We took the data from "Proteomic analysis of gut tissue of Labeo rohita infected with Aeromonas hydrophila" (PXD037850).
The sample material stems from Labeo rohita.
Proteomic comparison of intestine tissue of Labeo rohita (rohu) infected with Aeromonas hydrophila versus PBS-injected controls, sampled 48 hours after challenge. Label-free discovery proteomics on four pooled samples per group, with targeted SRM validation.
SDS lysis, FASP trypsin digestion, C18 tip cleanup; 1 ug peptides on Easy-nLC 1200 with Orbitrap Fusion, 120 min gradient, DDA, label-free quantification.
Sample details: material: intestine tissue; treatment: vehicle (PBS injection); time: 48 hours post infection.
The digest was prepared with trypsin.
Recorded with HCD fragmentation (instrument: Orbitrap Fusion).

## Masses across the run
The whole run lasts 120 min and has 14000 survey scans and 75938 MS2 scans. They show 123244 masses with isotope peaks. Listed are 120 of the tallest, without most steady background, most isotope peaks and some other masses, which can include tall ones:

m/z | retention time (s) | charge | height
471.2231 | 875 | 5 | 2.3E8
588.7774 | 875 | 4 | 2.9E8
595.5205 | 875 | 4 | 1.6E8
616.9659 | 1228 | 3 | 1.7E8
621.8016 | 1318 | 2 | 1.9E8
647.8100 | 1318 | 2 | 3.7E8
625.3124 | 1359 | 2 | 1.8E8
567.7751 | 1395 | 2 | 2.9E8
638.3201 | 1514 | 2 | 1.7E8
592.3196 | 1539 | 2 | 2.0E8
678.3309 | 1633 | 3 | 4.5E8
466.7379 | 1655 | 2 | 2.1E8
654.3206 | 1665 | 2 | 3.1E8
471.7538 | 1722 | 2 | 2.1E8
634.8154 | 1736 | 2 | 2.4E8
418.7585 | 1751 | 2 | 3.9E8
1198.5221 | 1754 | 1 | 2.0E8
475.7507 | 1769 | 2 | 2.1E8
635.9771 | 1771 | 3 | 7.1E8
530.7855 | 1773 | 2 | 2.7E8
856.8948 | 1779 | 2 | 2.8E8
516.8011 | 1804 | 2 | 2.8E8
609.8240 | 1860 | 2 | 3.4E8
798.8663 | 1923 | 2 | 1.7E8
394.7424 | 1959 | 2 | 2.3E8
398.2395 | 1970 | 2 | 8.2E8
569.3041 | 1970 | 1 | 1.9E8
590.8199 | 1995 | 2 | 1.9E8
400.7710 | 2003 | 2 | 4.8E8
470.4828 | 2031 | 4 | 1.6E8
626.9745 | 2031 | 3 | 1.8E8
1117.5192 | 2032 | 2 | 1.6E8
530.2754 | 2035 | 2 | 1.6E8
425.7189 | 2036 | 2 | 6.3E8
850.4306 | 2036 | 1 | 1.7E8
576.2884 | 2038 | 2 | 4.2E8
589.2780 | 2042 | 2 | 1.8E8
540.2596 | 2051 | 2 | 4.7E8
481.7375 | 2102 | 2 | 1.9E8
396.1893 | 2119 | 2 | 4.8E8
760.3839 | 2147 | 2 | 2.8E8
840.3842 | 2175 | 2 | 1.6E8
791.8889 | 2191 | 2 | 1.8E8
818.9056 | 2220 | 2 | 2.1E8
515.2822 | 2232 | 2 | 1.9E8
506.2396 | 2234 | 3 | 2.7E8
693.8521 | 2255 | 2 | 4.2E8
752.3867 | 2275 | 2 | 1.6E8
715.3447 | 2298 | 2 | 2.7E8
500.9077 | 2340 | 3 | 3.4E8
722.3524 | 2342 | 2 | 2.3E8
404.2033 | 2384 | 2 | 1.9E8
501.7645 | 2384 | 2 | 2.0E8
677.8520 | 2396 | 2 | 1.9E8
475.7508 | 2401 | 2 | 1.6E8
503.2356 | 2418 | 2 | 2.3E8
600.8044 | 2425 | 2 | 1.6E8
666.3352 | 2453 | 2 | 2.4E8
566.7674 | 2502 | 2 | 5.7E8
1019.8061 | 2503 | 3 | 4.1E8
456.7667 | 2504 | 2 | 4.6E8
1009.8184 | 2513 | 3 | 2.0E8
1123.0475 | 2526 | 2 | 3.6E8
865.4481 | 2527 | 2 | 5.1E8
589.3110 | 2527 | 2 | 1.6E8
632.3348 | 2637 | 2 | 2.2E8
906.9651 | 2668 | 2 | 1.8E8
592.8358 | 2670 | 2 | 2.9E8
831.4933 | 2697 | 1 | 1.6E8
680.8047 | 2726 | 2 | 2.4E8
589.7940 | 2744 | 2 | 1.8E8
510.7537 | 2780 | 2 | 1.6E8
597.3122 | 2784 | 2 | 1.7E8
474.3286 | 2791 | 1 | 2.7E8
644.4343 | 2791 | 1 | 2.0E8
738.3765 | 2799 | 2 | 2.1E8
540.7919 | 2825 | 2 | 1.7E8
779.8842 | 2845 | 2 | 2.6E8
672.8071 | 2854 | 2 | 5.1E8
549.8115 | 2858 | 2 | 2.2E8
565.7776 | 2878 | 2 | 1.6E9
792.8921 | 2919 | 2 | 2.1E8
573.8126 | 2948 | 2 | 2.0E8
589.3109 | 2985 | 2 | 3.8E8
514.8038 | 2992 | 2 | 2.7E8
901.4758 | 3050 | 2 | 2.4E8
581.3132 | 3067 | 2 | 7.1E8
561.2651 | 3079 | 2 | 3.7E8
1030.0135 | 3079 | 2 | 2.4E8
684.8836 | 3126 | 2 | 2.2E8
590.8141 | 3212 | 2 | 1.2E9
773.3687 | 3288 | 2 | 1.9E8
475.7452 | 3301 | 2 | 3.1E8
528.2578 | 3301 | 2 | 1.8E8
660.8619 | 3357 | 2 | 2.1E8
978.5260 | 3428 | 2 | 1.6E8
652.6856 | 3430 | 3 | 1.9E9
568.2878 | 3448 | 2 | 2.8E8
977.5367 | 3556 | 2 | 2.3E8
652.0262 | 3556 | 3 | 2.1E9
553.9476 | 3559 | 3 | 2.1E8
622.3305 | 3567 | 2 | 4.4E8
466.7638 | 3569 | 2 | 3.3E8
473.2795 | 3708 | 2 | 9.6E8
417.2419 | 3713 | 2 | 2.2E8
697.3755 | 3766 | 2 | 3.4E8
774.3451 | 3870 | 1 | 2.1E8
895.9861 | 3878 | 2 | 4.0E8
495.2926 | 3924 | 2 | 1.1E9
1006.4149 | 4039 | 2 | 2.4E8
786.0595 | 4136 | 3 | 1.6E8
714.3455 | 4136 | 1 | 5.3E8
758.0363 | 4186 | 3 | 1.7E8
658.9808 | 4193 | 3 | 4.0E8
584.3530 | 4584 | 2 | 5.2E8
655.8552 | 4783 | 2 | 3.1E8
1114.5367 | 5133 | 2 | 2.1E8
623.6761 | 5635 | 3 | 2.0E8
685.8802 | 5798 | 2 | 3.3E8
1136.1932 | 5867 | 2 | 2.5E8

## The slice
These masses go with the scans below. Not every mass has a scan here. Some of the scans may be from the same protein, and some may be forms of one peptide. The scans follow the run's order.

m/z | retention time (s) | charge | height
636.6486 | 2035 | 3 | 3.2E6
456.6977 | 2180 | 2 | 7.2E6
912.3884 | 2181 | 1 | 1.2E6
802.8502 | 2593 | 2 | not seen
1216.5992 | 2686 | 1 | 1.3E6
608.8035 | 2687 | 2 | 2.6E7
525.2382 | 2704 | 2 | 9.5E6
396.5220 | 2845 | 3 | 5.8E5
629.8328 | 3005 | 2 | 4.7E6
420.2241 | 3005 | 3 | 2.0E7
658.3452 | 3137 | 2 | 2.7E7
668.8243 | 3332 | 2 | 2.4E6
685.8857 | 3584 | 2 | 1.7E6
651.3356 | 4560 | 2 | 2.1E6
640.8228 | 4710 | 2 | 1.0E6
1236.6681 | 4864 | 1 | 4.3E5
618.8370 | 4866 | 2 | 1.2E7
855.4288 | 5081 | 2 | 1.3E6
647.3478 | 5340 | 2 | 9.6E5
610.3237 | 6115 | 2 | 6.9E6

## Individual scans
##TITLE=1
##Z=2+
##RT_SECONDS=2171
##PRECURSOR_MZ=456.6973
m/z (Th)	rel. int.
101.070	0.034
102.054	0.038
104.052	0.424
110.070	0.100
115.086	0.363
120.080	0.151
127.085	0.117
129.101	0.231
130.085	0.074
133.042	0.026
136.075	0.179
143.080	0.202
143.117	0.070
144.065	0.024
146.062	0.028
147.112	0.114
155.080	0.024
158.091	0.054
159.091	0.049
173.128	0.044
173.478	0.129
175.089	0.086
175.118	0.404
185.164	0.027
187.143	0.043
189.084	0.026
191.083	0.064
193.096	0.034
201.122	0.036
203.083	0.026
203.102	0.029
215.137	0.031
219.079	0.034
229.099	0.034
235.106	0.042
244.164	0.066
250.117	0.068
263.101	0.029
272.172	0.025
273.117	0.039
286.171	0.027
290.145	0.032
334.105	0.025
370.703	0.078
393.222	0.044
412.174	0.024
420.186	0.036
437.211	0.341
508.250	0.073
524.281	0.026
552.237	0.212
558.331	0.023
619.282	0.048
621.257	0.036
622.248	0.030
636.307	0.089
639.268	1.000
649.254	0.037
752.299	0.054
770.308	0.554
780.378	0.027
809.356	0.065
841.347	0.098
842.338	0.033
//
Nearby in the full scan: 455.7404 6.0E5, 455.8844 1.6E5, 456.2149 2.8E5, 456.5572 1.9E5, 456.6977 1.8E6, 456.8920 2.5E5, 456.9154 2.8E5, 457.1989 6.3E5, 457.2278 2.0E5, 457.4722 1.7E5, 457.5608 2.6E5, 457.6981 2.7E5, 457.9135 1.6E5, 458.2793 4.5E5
Peptide call: AAMSDFDR (99%)
Fragment annotation: 104.052 [imm(M)] | 115.086 [a2] | 120.080 [imm(F)] | 143.080 [b2] | 158.091 [y1-NH3] | 175.089 [int AM-CO] | 175.118 [y1] | 191.083 [int MS-CO] | 203.083 [int AM] | 219.079 [int MS] | 235.106 [int DF-CO] | 263.101 [int DF] | 273.117 [y2-NH3] | 290.145 [y2] | 334.105 [int MSD] | 412.174 [y7-H2O 2+] | 420.186 [y3-NH3] | 437.211 [y3] | 552.237 [y4] | 621.257 [y5-H2O] | 622.248 [y5-NH3] | 639.268 [y5] | 752.299 [y6-H2O] | 770.308 [y6] | 841.347 [y7]

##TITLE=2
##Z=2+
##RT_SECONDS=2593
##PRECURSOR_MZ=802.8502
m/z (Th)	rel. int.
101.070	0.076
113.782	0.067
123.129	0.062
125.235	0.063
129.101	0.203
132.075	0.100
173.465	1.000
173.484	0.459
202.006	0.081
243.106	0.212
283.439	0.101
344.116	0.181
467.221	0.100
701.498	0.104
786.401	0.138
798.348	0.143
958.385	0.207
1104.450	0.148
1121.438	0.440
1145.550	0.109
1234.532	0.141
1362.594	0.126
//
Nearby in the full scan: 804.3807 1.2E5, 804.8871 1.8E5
Peptide call: no reliable match

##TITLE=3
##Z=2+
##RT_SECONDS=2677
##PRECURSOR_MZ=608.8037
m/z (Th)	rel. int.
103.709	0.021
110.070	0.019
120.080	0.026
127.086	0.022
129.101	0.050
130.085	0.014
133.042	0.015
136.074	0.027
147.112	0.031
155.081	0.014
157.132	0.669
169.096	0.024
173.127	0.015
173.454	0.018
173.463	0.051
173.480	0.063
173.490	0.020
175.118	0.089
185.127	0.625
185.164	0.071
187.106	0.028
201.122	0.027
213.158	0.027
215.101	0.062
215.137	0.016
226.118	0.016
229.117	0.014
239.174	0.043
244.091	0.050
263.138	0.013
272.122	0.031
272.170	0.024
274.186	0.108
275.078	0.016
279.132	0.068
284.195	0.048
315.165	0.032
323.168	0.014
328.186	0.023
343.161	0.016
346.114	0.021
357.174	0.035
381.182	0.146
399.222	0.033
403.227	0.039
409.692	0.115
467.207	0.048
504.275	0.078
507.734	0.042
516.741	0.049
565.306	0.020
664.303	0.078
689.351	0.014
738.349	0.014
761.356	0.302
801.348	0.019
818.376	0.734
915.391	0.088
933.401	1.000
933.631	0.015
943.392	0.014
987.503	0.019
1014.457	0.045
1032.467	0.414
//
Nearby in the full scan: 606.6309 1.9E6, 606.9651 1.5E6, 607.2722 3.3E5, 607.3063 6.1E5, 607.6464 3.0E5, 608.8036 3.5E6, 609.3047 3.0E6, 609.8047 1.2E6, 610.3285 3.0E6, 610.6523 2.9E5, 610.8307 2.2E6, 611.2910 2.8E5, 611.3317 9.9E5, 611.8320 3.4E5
Peptide call: ALVDGPC(cam)TEVR (99%)
Fragment annotation: 127.086 [int GP-CO] | 133.042 [imm(C(cam))] | 155.081 [int GP] | 157.132 [a2] | 175.118 [y1] | 185.127 [b2] | 185.164 [int LV-CO] | 187.106 [int VD-CO] | 201.122 [int EV-CO] | 213.158 [int LV] | 215.101 [int VD] | 229.117 [int EV] | 272.122 [int VDG] | 274.186 [y2] | 284.195 [b3] | 328.186 [int LVD] | 381.182 [y6 2+] | 399.222 [b4] | 403.227 [y3] | 409.692 [y7 2+] | 467.207 [y8 2+] | 504.275 [y4] | 507.734 [y9-H2O 2+] | 516.741 [y9 2+] | 664.303 [y5] | 761.356 [y6] | 801.348 [y7-NH3] | 818.376 [y7] | 915.391 [y8-H2O] | 933.401 [y8] | 1014.457 [y9-H2O] | 1032.467 [y9]

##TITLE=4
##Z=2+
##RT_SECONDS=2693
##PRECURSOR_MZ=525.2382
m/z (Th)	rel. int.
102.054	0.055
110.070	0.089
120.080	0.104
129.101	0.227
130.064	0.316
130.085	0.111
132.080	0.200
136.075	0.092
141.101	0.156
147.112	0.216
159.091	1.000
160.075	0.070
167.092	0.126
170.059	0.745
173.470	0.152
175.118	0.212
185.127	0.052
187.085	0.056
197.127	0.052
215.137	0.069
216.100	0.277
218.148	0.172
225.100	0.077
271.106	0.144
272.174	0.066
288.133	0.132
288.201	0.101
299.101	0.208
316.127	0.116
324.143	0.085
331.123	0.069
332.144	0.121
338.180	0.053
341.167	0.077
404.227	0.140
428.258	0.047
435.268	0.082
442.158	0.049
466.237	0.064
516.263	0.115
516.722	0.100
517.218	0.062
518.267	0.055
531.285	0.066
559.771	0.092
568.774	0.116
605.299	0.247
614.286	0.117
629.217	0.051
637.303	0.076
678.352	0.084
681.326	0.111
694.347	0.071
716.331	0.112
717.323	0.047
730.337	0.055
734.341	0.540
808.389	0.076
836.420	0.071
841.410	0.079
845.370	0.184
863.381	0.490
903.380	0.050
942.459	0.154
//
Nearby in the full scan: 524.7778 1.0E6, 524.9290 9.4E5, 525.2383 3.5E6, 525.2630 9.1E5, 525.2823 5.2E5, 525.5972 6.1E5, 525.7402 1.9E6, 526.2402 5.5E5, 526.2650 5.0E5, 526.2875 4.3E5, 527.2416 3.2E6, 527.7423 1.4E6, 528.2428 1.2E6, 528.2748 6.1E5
Peptide call: WEESNWAK (99%)
Fragment annotation: 102.054 [imm(E)] | 129.101 [y1-H2O] | 130.085 [y1-NH3] | 147.112 [y1] | 159.091 [imm(W)] | 218.148 [y2] | 288.133 [a2] | 316.127 [b2] | 331.123 [int ESN] | 404.227 [y3] | 516.722 [parent-NH3 2+] | 518.267 [y4] | 605.299 [y5] | 629.217 [b5-NH3] | 716.331 [y6-H2O] | 734.341 [y6] | 845.370 [y7-H2O] | 863.381 [y7]

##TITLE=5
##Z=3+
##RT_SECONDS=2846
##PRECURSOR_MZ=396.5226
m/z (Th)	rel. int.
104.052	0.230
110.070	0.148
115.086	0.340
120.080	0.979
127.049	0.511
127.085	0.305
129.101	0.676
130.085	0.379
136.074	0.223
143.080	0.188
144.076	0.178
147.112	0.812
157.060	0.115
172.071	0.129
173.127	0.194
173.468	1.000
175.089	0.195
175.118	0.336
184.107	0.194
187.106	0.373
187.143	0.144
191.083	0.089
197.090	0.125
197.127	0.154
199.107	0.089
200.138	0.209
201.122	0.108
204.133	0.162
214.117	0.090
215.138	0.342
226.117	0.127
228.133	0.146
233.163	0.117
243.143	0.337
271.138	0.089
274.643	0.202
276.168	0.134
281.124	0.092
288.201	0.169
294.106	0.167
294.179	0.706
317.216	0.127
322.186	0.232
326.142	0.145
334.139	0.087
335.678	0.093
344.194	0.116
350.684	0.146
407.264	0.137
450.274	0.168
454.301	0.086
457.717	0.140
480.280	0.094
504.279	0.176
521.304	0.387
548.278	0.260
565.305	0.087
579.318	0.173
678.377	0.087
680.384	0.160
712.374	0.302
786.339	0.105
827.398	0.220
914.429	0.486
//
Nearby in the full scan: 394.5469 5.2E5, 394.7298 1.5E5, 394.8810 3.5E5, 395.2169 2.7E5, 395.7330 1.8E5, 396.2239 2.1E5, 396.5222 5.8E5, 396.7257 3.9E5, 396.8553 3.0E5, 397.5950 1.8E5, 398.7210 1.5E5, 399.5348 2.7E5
Relative to scan 1, this peptide measures about 275.17 Da heavier. Shared peaks include that scan's b2. Shifted by that mass: that scan's y1 to 450.274 (y3 here), y2 to 565.305 (y4 here), y3 to 712.374 (y5 here), y4 to 827.398 (y6 here), y5 to 914.429 (y7 here).
Peptide call: AAMSDFDRFK (99%)
Fragment annotation: 104.052 [imm(M)] | 115.086 [a2] | 120.080 [imm(F)] | 129.101 [y1-H2O] | 130.085 [y1-NH3] | 143.080 [b2] | 147.112 [y1] | 274.643 [y4-NH3 2+] | 276.168 [y2-H2O] | 294.179 [y2] | 450.274 [y3] | 457.717 [y7 2+] | 548.278 [y4-NH3] | 565.305 [y4] | 712.374 [y5] | 827.398 [y6] | 914.429 [y7]

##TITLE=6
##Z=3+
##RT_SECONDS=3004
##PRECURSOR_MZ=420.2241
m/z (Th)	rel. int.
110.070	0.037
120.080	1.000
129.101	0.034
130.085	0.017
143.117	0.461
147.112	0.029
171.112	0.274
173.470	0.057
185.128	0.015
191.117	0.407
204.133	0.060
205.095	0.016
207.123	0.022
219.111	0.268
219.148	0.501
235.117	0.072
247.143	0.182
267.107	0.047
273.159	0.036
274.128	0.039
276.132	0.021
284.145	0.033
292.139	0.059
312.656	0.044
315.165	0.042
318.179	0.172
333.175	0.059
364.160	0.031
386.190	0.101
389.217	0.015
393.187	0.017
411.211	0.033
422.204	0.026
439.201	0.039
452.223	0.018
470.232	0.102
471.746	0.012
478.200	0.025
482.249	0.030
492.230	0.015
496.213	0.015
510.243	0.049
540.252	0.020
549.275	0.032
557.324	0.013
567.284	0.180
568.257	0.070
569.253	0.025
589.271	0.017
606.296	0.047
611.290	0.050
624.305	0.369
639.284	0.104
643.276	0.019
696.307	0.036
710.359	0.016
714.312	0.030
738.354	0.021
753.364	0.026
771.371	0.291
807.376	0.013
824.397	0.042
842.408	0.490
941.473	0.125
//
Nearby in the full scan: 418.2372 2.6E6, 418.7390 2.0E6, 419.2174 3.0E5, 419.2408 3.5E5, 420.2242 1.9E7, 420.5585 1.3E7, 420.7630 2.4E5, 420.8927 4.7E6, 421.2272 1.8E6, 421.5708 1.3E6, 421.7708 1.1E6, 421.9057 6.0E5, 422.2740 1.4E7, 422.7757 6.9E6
Peptide call: VAFVAFGPHEGK (99%)
Fragment annotation: 110.070 [imm(H)] | 120.080 [imm(F)] | 129.101 [y1-H2O] | 130.085 [y1-NH3] | 143.117 [a2] | 147.112 [y1] | 171.112 [b2] | 191.117 [int AF-CO] | 204.133 [y2] | 205.095 [int FG] | 207.123 [int PH-CO] | 219.111 [int AF] | 219.148 [int FV-CO] | 235.117 [int PH] | 247.143 [int FV] | 267.107 [int HE] | 276.132 [int AFG] | 284.145 [y5 2+] | 292.139 [int GPH] | 312.656 [y6 2+] | 315.165 [y3-H2O] | 318.179 [b3] | 333.175 [y3] | 364.160 [int PHE] | 386.190 [y7 2+] | 389.217 [int AFVA] | 452.223 [y4-H2O] | 470.232 [y4] | 549.275 [y5-H2O] | 567.284 [y5] | 606.296 [y6-H2O] | 624.305 [y6] | 753.364 [y7-H2O] | 771.371 [y7] | 824.397 [y8-H2O] | 842.408 [y8] | 941.473 [y9]

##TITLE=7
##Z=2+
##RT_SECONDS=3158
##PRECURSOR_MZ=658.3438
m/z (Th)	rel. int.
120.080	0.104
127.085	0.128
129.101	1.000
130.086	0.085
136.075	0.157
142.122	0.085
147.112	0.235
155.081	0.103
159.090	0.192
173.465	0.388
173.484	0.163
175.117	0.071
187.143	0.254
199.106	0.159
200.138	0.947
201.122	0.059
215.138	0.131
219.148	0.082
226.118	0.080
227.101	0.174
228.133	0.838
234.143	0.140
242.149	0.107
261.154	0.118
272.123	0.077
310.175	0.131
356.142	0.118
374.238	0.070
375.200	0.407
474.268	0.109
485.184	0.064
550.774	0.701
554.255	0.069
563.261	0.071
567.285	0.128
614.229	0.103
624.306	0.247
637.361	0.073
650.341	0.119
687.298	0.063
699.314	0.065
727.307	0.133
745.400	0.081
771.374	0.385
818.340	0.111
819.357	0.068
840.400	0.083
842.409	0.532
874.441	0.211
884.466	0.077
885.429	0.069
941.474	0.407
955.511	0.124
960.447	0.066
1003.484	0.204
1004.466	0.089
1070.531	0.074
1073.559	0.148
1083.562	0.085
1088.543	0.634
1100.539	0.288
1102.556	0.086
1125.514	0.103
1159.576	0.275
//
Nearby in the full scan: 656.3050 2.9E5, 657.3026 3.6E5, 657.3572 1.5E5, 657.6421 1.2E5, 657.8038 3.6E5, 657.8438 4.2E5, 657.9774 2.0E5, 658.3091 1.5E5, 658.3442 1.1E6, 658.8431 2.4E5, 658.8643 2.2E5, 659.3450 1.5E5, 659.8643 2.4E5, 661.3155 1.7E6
Compared with scan 6, this peptide measures about 57.02 Da heavier. Recurring here: that scan's y1, y5, y6, y7, y8 and y9. Shifted by that mass: scan 6's b2 to 228.133, b3 to 375.200.
Peptide call: (cam)-VAFVAFGPHEGK (75%) or other (25%)
Fragment annotation: 120.080 [imm(F)] | 127.085 [int GP-CO] | 129.101 [a1] | 130.086 [y1-NH3] | 147.112 [y1] | 155.081 [int GP] | 200.138 [a2] | 228.133 [b2] | 375.200 [b3] | 474.268 [b4] | 567.285 [y5] | 624.306 [y6] | 771.374 [y7] | 842.409 [y8] | 941.474 [y9] | 1070.531 [y10-H2O] | 1088.543 [y10] | 1159.576 [y11]

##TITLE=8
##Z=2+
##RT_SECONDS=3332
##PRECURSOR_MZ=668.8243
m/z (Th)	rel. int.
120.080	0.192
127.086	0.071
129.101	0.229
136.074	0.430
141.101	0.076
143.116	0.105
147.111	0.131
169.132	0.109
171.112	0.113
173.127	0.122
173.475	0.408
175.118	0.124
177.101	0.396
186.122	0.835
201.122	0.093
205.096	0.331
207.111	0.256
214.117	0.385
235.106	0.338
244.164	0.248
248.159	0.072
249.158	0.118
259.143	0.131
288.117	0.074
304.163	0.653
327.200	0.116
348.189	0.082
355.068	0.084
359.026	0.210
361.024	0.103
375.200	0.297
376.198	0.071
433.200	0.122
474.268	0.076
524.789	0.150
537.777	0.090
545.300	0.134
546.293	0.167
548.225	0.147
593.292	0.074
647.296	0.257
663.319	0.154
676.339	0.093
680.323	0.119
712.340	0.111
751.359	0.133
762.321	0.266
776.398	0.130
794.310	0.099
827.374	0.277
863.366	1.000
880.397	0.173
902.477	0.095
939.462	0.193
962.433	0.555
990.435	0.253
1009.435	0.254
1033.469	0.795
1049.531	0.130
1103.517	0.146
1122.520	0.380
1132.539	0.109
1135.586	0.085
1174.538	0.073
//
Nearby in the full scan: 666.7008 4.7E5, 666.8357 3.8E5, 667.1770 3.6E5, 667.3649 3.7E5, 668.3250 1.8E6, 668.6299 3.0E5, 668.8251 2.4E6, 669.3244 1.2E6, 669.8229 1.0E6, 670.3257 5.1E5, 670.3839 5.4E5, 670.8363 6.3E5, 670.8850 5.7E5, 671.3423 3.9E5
Peptide call: GFVAVTDVDEER (99%)
Fragment annotation: 120.080 [imm(F)] | 175.118 [y1] | 177.101 [a2] | 205.096 [b2] | 304.163 [b3] | 375.200 [b4] | 433.200 [y3] | 474.268 [b5] | 548.225 [y4] | 647.296 [y5] | 762.321 [y6] | 863.366 [y7] | 962.433 [y8] | 1033.469 [b10] | 1132.539 [y10]
Likely interfering peptide: NVLEEASGYEPK (2+), giving 147.111 [y1] | 214.117 [b2] | 244.164 [y2] | 327.200 [b3] | 593.292 [y5] | 680.323 [y6] | 751.359 [y7] | 880.397 [y8] | 1009.435 [y9] | 1122.520 [y10]

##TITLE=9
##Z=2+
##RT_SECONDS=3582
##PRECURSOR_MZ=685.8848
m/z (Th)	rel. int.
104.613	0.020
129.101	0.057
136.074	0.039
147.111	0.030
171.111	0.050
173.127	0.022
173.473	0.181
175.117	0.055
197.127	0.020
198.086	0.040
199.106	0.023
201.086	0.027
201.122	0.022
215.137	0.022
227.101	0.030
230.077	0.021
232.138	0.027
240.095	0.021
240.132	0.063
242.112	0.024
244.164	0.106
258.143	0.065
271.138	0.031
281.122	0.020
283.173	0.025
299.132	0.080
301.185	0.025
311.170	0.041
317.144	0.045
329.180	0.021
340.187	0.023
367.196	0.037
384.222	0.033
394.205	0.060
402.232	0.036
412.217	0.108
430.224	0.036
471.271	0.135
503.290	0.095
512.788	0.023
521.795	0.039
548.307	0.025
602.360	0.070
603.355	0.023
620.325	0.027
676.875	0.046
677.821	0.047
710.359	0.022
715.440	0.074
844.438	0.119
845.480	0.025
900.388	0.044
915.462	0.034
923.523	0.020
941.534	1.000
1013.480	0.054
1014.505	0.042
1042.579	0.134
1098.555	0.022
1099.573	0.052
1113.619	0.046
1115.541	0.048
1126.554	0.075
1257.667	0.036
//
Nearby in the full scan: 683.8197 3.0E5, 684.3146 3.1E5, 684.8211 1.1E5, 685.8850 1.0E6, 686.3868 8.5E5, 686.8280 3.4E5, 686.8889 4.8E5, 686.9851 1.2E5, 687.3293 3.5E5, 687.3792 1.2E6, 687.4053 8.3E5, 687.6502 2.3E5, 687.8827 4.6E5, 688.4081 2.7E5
Peptide call: LGSATPELVSLQR (99%)
Fragment annotation: 171.111 [b2] | 173.127 [int SL-CO] | 175.117 [y1] | 199.106 [int TP] | 201.122 [int SL] | 227.101 [int PE] | 240.132 [b3-H2O] | 258.143 [b3] | 301.185 [a4] | 311.170 [b4-H2O] | 317.144 [int GSAT] | 329.180 [b4] | 402.232 [a5] | 412.217 [b5-H2O] | 430.224 [b5] | 471.271 [y8 2+] | 503.290 [y4] | 512.788 [y9-H2O 2+] | 521.795 [y9 2+] | 548.307 [y10-H2O 2+] | 602.360 [y5] | 676.875 [parent-H2O 2+] | 715.440 [y6] | 923.523 [y8-H2O] | 941.534 [y8] | 1042.579 [y9] | 1113.619 [y10] | 1257.667 [y12]

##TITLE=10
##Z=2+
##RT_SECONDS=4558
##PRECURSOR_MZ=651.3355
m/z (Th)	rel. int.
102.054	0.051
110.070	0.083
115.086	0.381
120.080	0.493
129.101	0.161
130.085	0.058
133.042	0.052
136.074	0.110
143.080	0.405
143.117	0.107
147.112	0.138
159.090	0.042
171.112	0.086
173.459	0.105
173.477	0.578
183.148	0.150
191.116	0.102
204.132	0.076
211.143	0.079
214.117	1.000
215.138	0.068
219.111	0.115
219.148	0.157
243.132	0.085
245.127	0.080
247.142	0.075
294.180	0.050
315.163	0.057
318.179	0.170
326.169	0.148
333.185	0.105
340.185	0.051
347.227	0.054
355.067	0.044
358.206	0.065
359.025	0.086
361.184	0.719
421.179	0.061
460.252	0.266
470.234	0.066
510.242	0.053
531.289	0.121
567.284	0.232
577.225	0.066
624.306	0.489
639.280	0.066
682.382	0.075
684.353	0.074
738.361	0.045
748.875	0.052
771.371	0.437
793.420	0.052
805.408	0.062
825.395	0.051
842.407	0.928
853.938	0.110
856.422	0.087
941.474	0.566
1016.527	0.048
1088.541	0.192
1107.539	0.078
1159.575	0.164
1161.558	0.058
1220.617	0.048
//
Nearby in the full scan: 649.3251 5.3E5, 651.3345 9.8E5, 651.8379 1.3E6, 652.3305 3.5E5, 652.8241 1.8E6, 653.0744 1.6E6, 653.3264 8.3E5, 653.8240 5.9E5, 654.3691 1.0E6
Against scan 6, the neutral mass is about 43.01 Da heavier. The peaks in common include scan 6's y1, y2, y4, y5, y6, y7, y8 and y9. Moved by the same mass: that scan's b2 to 214.117, b3 to 361.184.
Peptide call: (carb)-VAFVAFGPHEGK (90%)
Fragment annotation: 102.054 [imm(E)] | 110.070 [imm(H)] | 115.086 [a1] | 120.080 [imm(F)] | 129.101 [y1-H2O] | 130.085 [y1-NH3] | 143.080 [b1] | 143.117 [int VA-CO] | 147.112 [y1] | 171.112 [int VA] | 191.116 [int AF-CO] | 204.132 [y2] | 214.117 [b2] | 219.111 [int AF] | 219.148 [int FV-CO] | 247.142 [int FV] | 315.163 [y3-H2O] | 318.179 [int AFV] | 333.185 [a3] | 361.184 [b3] | 421.179 [int GPHE] | 460.252 [b4] | 470.234 [y4] | 531.289 [b5] | 567.284 [y5] | 624.306 [y6] | 771.371 [y7] | 842.407 [y8] | 941.474 [y9] | 1088.541 [y10] | 1159.575 [y11]

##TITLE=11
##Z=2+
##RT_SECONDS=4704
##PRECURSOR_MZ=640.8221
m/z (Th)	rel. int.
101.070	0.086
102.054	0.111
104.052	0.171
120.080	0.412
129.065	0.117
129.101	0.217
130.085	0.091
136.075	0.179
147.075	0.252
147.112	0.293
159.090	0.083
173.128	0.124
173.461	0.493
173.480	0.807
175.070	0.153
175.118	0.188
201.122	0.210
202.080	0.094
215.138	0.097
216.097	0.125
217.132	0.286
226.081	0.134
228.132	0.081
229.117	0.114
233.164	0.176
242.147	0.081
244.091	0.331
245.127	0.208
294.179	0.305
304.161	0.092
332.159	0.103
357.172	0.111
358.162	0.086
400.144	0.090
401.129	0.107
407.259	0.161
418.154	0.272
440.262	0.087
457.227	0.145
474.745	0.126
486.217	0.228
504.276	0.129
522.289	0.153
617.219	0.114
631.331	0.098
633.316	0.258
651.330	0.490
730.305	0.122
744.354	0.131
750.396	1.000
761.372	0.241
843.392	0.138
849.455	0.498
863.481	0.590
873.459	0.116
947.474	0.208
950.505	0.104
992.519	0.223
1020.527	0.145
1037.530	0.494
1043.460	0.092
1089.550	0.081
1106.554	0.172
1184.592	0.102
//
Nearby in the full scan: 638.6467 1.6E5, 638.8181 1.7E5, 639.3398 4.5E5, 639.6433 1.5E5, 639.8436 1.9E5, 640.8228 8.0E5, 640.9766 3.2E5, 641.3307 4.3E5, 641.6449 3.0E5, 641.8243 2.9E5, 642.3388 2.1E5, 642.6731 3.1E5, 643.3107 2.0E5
Peptide call: SSNELVEDLFK (99%)
Fragment annotation: 102.054 [imm(E)] | 120.080 [imm(F)] | 129.101 [y1-H2O] | 130.085 [y1-NH3] | 147.075 [a2] | 147.112 [y1] | 175.070 [b2] | 294.179 [y2] | 357.172 [int NEL] | 400.144 [b4-H2O] | 401.129 [b4-NH3] | 407.259 [y3] | 418.154 [b4] | 457.227 [int LVED] | 504.276 [y4-H2O] | 522.289 [y4] | 633.316 [y5-H2O] | 651.330 [y5] | 750.396 [y6] | 863.481 [y7] | 992.519 [y8] | 1089.550 [y9-NH3] | 1106.554 [y9]

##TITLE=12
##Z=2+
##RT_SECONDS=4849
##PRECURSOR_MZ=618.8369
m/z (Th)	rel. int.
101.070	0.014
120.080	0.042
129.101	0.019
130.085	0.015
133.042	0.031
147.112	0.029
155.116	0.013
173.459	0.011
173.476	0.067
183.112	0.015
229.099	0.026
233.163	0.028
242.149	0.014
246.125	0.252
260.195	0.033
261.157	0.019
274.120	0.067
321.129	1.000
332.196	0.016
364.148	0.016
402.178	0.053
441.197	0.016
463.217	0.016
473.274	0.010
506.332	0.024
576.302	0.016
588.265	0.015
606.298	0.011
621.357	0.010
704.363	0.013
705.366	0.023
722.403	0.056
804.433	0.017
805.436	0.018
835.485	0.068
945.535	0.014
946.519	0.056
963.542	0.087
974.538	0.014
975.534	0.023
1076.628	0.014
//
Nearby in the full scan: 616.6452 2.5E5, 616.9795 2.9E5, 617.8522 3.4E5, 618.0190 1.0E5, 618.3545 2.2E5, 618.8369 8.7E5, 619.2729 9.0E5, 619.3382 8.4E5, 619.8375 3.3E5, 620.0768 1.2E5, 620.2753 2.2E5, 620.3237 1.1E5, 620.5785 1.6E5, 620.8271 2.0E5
Peptide call: C(cam)LQLTDFVIK (99%)
Fragment annotation: 101.070 [imm(Q)] | 120.080 [imm(F)] | 129.101 [y1-H2O] | 130.085 [y1-NH3] | 133.042 [a1] | 147.112 [y1] | 246.125 [a2] | 260.195 [y2] | 274.120 [b2] | 364.148 [int TDF] | 402.178 [b3] | 463.217 [int TDFV] | 473.274 [y8-H2O 2+] | 506.332 [y4] | 621.357 [y5] | 722.403 [y6] | 835.485 [y7] | 945.535 [y8-H2O] | 946.519 [y8-NH3] | 963.542 [y8] | 1076.628 [y9]
Likely interfering peptide: FLAVVVSALC(cam)R (2+), giving 261.157 [b2] | 332.196 [b3] | 606.298 [y5] | 705.366 [y6] | 804.433 [y7] | 974.538 [y9]

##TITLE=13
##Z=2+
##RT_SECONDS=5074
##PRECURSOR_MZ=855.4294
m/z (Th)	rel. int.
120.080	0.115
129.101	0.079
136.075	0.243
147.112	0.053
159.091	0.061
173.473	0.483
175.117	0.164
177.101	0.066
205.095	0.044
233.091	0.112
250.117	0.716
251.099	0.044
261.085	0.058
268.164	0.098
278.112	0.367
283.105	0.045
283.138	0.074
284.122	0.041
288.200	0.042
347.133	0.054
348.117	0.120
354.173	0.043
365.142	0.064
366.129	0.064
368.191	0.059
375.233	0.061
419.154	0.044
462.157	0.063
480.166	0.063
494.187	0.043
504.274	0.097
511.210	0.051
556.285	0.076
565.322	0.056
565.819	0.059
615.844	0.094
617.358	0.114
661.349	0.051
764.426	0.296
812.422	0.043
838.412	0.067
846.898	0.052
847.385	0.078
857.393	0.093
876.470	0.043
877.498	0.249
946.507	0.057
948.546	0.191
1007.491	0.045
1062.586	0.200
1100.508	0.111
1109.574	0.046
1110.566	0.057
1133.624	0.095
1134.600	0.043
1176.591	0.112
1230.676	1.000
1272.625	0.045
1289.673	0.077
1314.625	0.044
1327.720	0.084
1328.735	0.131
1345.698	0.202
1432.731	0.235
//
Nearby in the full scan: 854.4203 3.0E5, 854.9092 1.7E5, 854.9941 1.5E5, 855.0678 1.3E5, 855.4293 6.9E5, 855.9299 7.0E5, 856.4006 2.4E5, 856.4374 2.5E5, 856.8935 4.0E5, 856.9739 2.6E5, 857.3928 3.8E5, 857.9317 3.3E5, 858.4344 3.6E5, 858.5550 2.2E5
Peptide call: NYSDPANALFLESIR (99%)
Fragment annotation: 120.080 [imm(F)] | 136.075 [imm(Y)] | 175.117 [y1] | 233.091 [int YS-H2O] | 250.117 [a2] | 251.099 [int YS] | 261.085 [b2-NH3] | 278.112 [b2] | 283.138 [int PAN] | 284.122 [int DPA] | 288.200 [y2] | 347.133 [b3-H2O] | 348.117 [b3-NH3] | 354.173 [int PANA] | 365.142 [b3] | 366.129 [int YSD] | 375.233 [y3] | 462.157 [b4-H2O] | 480.166 [b4] | 504.274 [y4] | 615.844 [y11 2+] | 617.358 [y5] | 764.426 [y6] | 948.546 [y8] | 1062.586 [y9] | 1133.624 [y10] | 1230.676 [y11] | 1345.698 [y12] | 1432.731 [y13]

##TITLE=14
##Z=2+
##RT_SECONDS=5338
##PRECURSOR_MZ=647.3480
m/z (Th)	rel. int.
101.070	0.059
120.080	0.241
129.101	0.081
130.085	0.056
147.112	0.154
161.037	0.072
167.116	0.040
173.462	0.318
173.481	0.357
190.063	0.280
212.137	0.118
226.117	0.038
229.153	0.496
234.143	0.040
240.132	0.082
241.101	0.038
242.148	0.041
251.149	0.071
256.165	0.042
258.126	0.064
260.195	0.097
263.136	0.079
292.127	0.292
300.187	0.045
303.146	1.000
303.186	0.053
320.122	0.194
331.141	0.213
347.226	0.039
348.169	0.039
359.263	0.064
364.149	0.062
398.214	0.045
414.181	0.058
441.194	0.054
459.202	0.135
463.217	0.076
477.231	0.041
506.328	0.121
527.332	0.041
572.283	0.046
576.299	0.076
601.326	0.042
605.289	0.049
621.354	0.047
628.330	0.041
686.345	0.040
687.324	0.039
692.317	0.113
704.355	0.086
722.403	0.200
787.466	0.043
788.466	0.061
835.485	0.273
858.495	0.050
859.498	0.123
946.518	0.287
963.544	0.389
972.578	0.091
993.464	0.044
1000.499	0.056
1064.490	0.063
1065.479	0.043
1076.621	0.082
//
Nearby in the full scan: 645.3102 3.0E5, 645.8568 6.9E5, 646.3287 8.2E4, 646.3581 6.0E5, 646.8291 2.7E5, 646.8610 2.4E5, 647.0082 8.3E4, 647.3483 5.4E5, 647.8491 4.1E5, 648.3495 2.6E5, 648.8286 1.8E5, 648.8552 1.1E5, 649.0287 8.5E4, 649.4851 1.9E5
Relative to scan 12, this peptide measures about 57.02 Da heavier. Recurring here: that scan's y1, y2, y4, y5, y6, y7, y8 and y9. Shifted by that mass: that scan's b2 to 331.141, b3 to 459.202.
Peptide call: (cam)-C(cam)LQLTDFVIK (70%) or other (30%)
Fragment annotation: 101.070 [imm(Q)] | 120.080 [imm(F)] | 129.101 [y1-H2O] | 130.085 [y1-NH3] | 147.112 [y1] | 190.063 [a1] | 242.148 [int LQ] | 260.195 [y2] | 303.146 [a2] | 331.141 [b2] | 359.263 [y3] | 364.149 [int TDF] | 441.194 [b3-H2O] | 459.202 [b3] | 463.217 [int TDFV] | 477.231 [int LTDF] | 506.328 [y4] | 572.283 [b4] | 621.354 [y5] | 722.403 [y6] | 835.485 [y7] | 946.518 [y8-NH3] | 963.544 [y8] | 1076.621 [y9]

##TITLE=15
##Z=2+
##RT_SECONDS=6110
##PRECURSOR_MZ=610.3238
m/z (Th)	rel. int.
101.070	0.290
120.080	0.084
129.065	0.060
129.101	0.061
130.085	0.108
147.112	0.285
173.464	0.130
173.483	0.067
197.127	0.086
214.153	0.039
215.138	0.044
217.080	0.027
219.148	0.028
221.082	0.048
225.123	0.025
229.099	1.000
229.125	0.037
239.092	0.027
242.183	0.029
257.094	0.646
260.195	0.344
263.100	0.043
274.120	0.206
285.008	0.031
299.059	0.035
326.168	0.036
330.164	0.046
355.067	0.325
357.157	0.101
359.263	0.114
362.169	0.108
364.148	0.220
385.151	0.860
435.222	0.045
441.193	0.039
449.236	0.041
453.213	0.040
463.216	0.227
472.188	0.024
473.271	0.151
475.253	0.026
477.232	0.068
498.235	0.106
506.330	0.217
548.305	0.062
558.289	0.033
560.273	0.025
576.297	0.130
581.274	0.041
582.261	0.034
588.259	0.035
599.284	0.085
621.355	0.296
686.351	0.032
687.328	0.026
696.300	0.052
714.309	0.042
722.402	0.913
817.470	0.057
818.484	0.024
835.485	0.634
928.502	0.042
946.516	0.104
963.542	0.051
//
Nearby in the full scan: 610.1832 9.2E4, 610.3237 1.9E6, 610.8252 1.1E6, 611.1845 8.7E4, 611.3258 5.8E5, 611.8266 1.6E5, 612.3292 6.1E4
Against scan 12, this peptide measures about 17.03 Da lighter. Shared peaks include that scan's b2, y1, y2, y4, y5, y6 and y7. Moved by the same mass: scan 12's b3 to 385.151, y8 to 946.516.
Peptide call: C(cam)LQ(-nh3)LTDFVIK (75%) or other (25%)
Fragment annotation: 120.080 [imm(F)] | 129.101 [y1-H2O] | 130.085 [y1-NH3] | 147.112 [y1] | 197.127 [int LQ(-nh3)-CO] | 215.138 [int LT] | 217.080 [int TD] | 225.123 [int LQ(-nh3)] | 242.183 [y2-H2O] | 260.195 [y2] | 263.100 [int DF] | 274.120 [b2] | 326.168 [int Q(-nh3)LT] | 330.164 [int LTD] | 357.157 [a3] | 359.263 [y3] | 362.169 [int DFV] | 364.148 [int TDF] | 385.151 [b3] | 441.193 [int Q(-nh3)LTD] | 463.216 [int TDFV] | 475.253 [int DFVI] | 477.232 [int LTDF] | 498.235 [b4] | 506.330 [y4] | 581.274 [b5-H2O] | 582.261 [b5-NH3] | 599.284 [b5] | 621.355 [y5] | 696.300 [b6-H2O] | 714.309 [b6] | 722.402 [y6] | 817.470 [y7-H2O] | 835.485 [y7] | 928.502 [y8-H2O] | 946.516 [y8]

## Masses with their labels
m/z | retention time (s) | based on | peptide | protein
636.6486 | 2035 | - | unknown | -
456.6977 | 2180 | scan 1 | AAMSDFDR | 60S ribosomal protein L14 (A0ABQ8LQK5)
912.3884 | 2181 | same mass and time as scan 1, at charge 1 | AAMSDFDR | 60S ribosomal protein L14 (A0ABQ8LQK5)
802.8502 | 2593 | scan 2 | unknown | -
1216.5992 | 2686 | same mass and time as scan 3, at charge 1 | ALVDGPC(cam)TEVR | 60S ribosomal protein L14 (A0ABQ8LQK5)
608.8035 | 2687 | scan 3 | ALVDGPC(cam)TEVR | 60S ribosomal protein L14 (A0ABQ8LQK5)
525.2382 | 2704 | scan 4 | WEESNWAK | 60S ribosomal protein L14 (A0ABQ8LQK5)
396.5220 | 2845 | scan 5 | AAMSDFDRFK | 60S ribosomal protein L14 (A0ABQ8LQK5)
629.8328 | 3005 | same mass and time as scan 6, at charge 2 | VAFVAFGPHEGK | 60S ribosomal protein L14 (A0ABQ8LQK5)
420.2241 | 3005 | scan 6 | VAFVAFGPHEGK | 60S ribosomal protein L14 (A0ABQ8LQK5)
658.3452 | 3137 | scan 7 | (cam)-VAFVAFGPHEGK (uncertain) | 60S ribosomal protein L14 (A0ABQ8LQK5), if the peptide is right
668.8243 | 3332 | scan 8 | GFVAVTDVDEER | NSFL1 cofactor p47 (A0A498LA40)
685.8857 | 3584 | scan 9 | LGSATPELVSLQR | NSFL1 cofactor p47 (A0A498LA40)
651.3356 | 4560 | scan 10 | (carb)-VAFVAFGPHEGK | 60S ribosomal protein L14 (A0ABQ8LQK5)
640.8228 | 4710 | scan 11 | SSNELVEDLFK | NSFL1 cofactor p47 (A0A498LA40)
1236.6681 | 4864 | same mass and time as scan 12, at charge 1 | C(cam)LQLTDFVIK | 60S ribosomal protein L14 (A0ABQ8LQK5)
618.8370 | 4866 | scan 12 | C(cam)LQLTDFVIK | 60S ribosomal protein L14 (A0ABQ8LQK5)
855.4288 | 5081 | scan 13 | NYSDPANALFLESIR | NSFL1 cofactor p47 (A0A498LA40)
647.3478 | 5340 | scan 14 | (cam)-C(cam)LQLTDFVIK (uncertain) | 60S ribosomal protein L14 (A0ABQ8LQK5), if the peptide is right
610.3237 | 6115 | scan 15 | C(cam)LQ(-nh3)LTDFVIK (uncertain) | 60S ribosomal protein L14 (A0ABQ8LQK5), if the peptide is right

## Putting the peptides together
- Scans 1, 3, 4, 5, 6, 10 and 12: 6 peptides of 60S ribosomal protein L14 (H4Q32_006264, A0ABQ8LQK5). These scans cover residues 38-49, 62-72, 80-89, 112-119 and 128-137 of its 167 residues. Scans 7, 14 and 15 may belong here too.
- Scans 8, 9, 11 and 13: 4 peptides of NSFL1 cofactor p47 (ROHU_022948, A0A498LA40). These scans cover residues 10-21, 113-123, 201-215 and 261-273 of its 372 residues.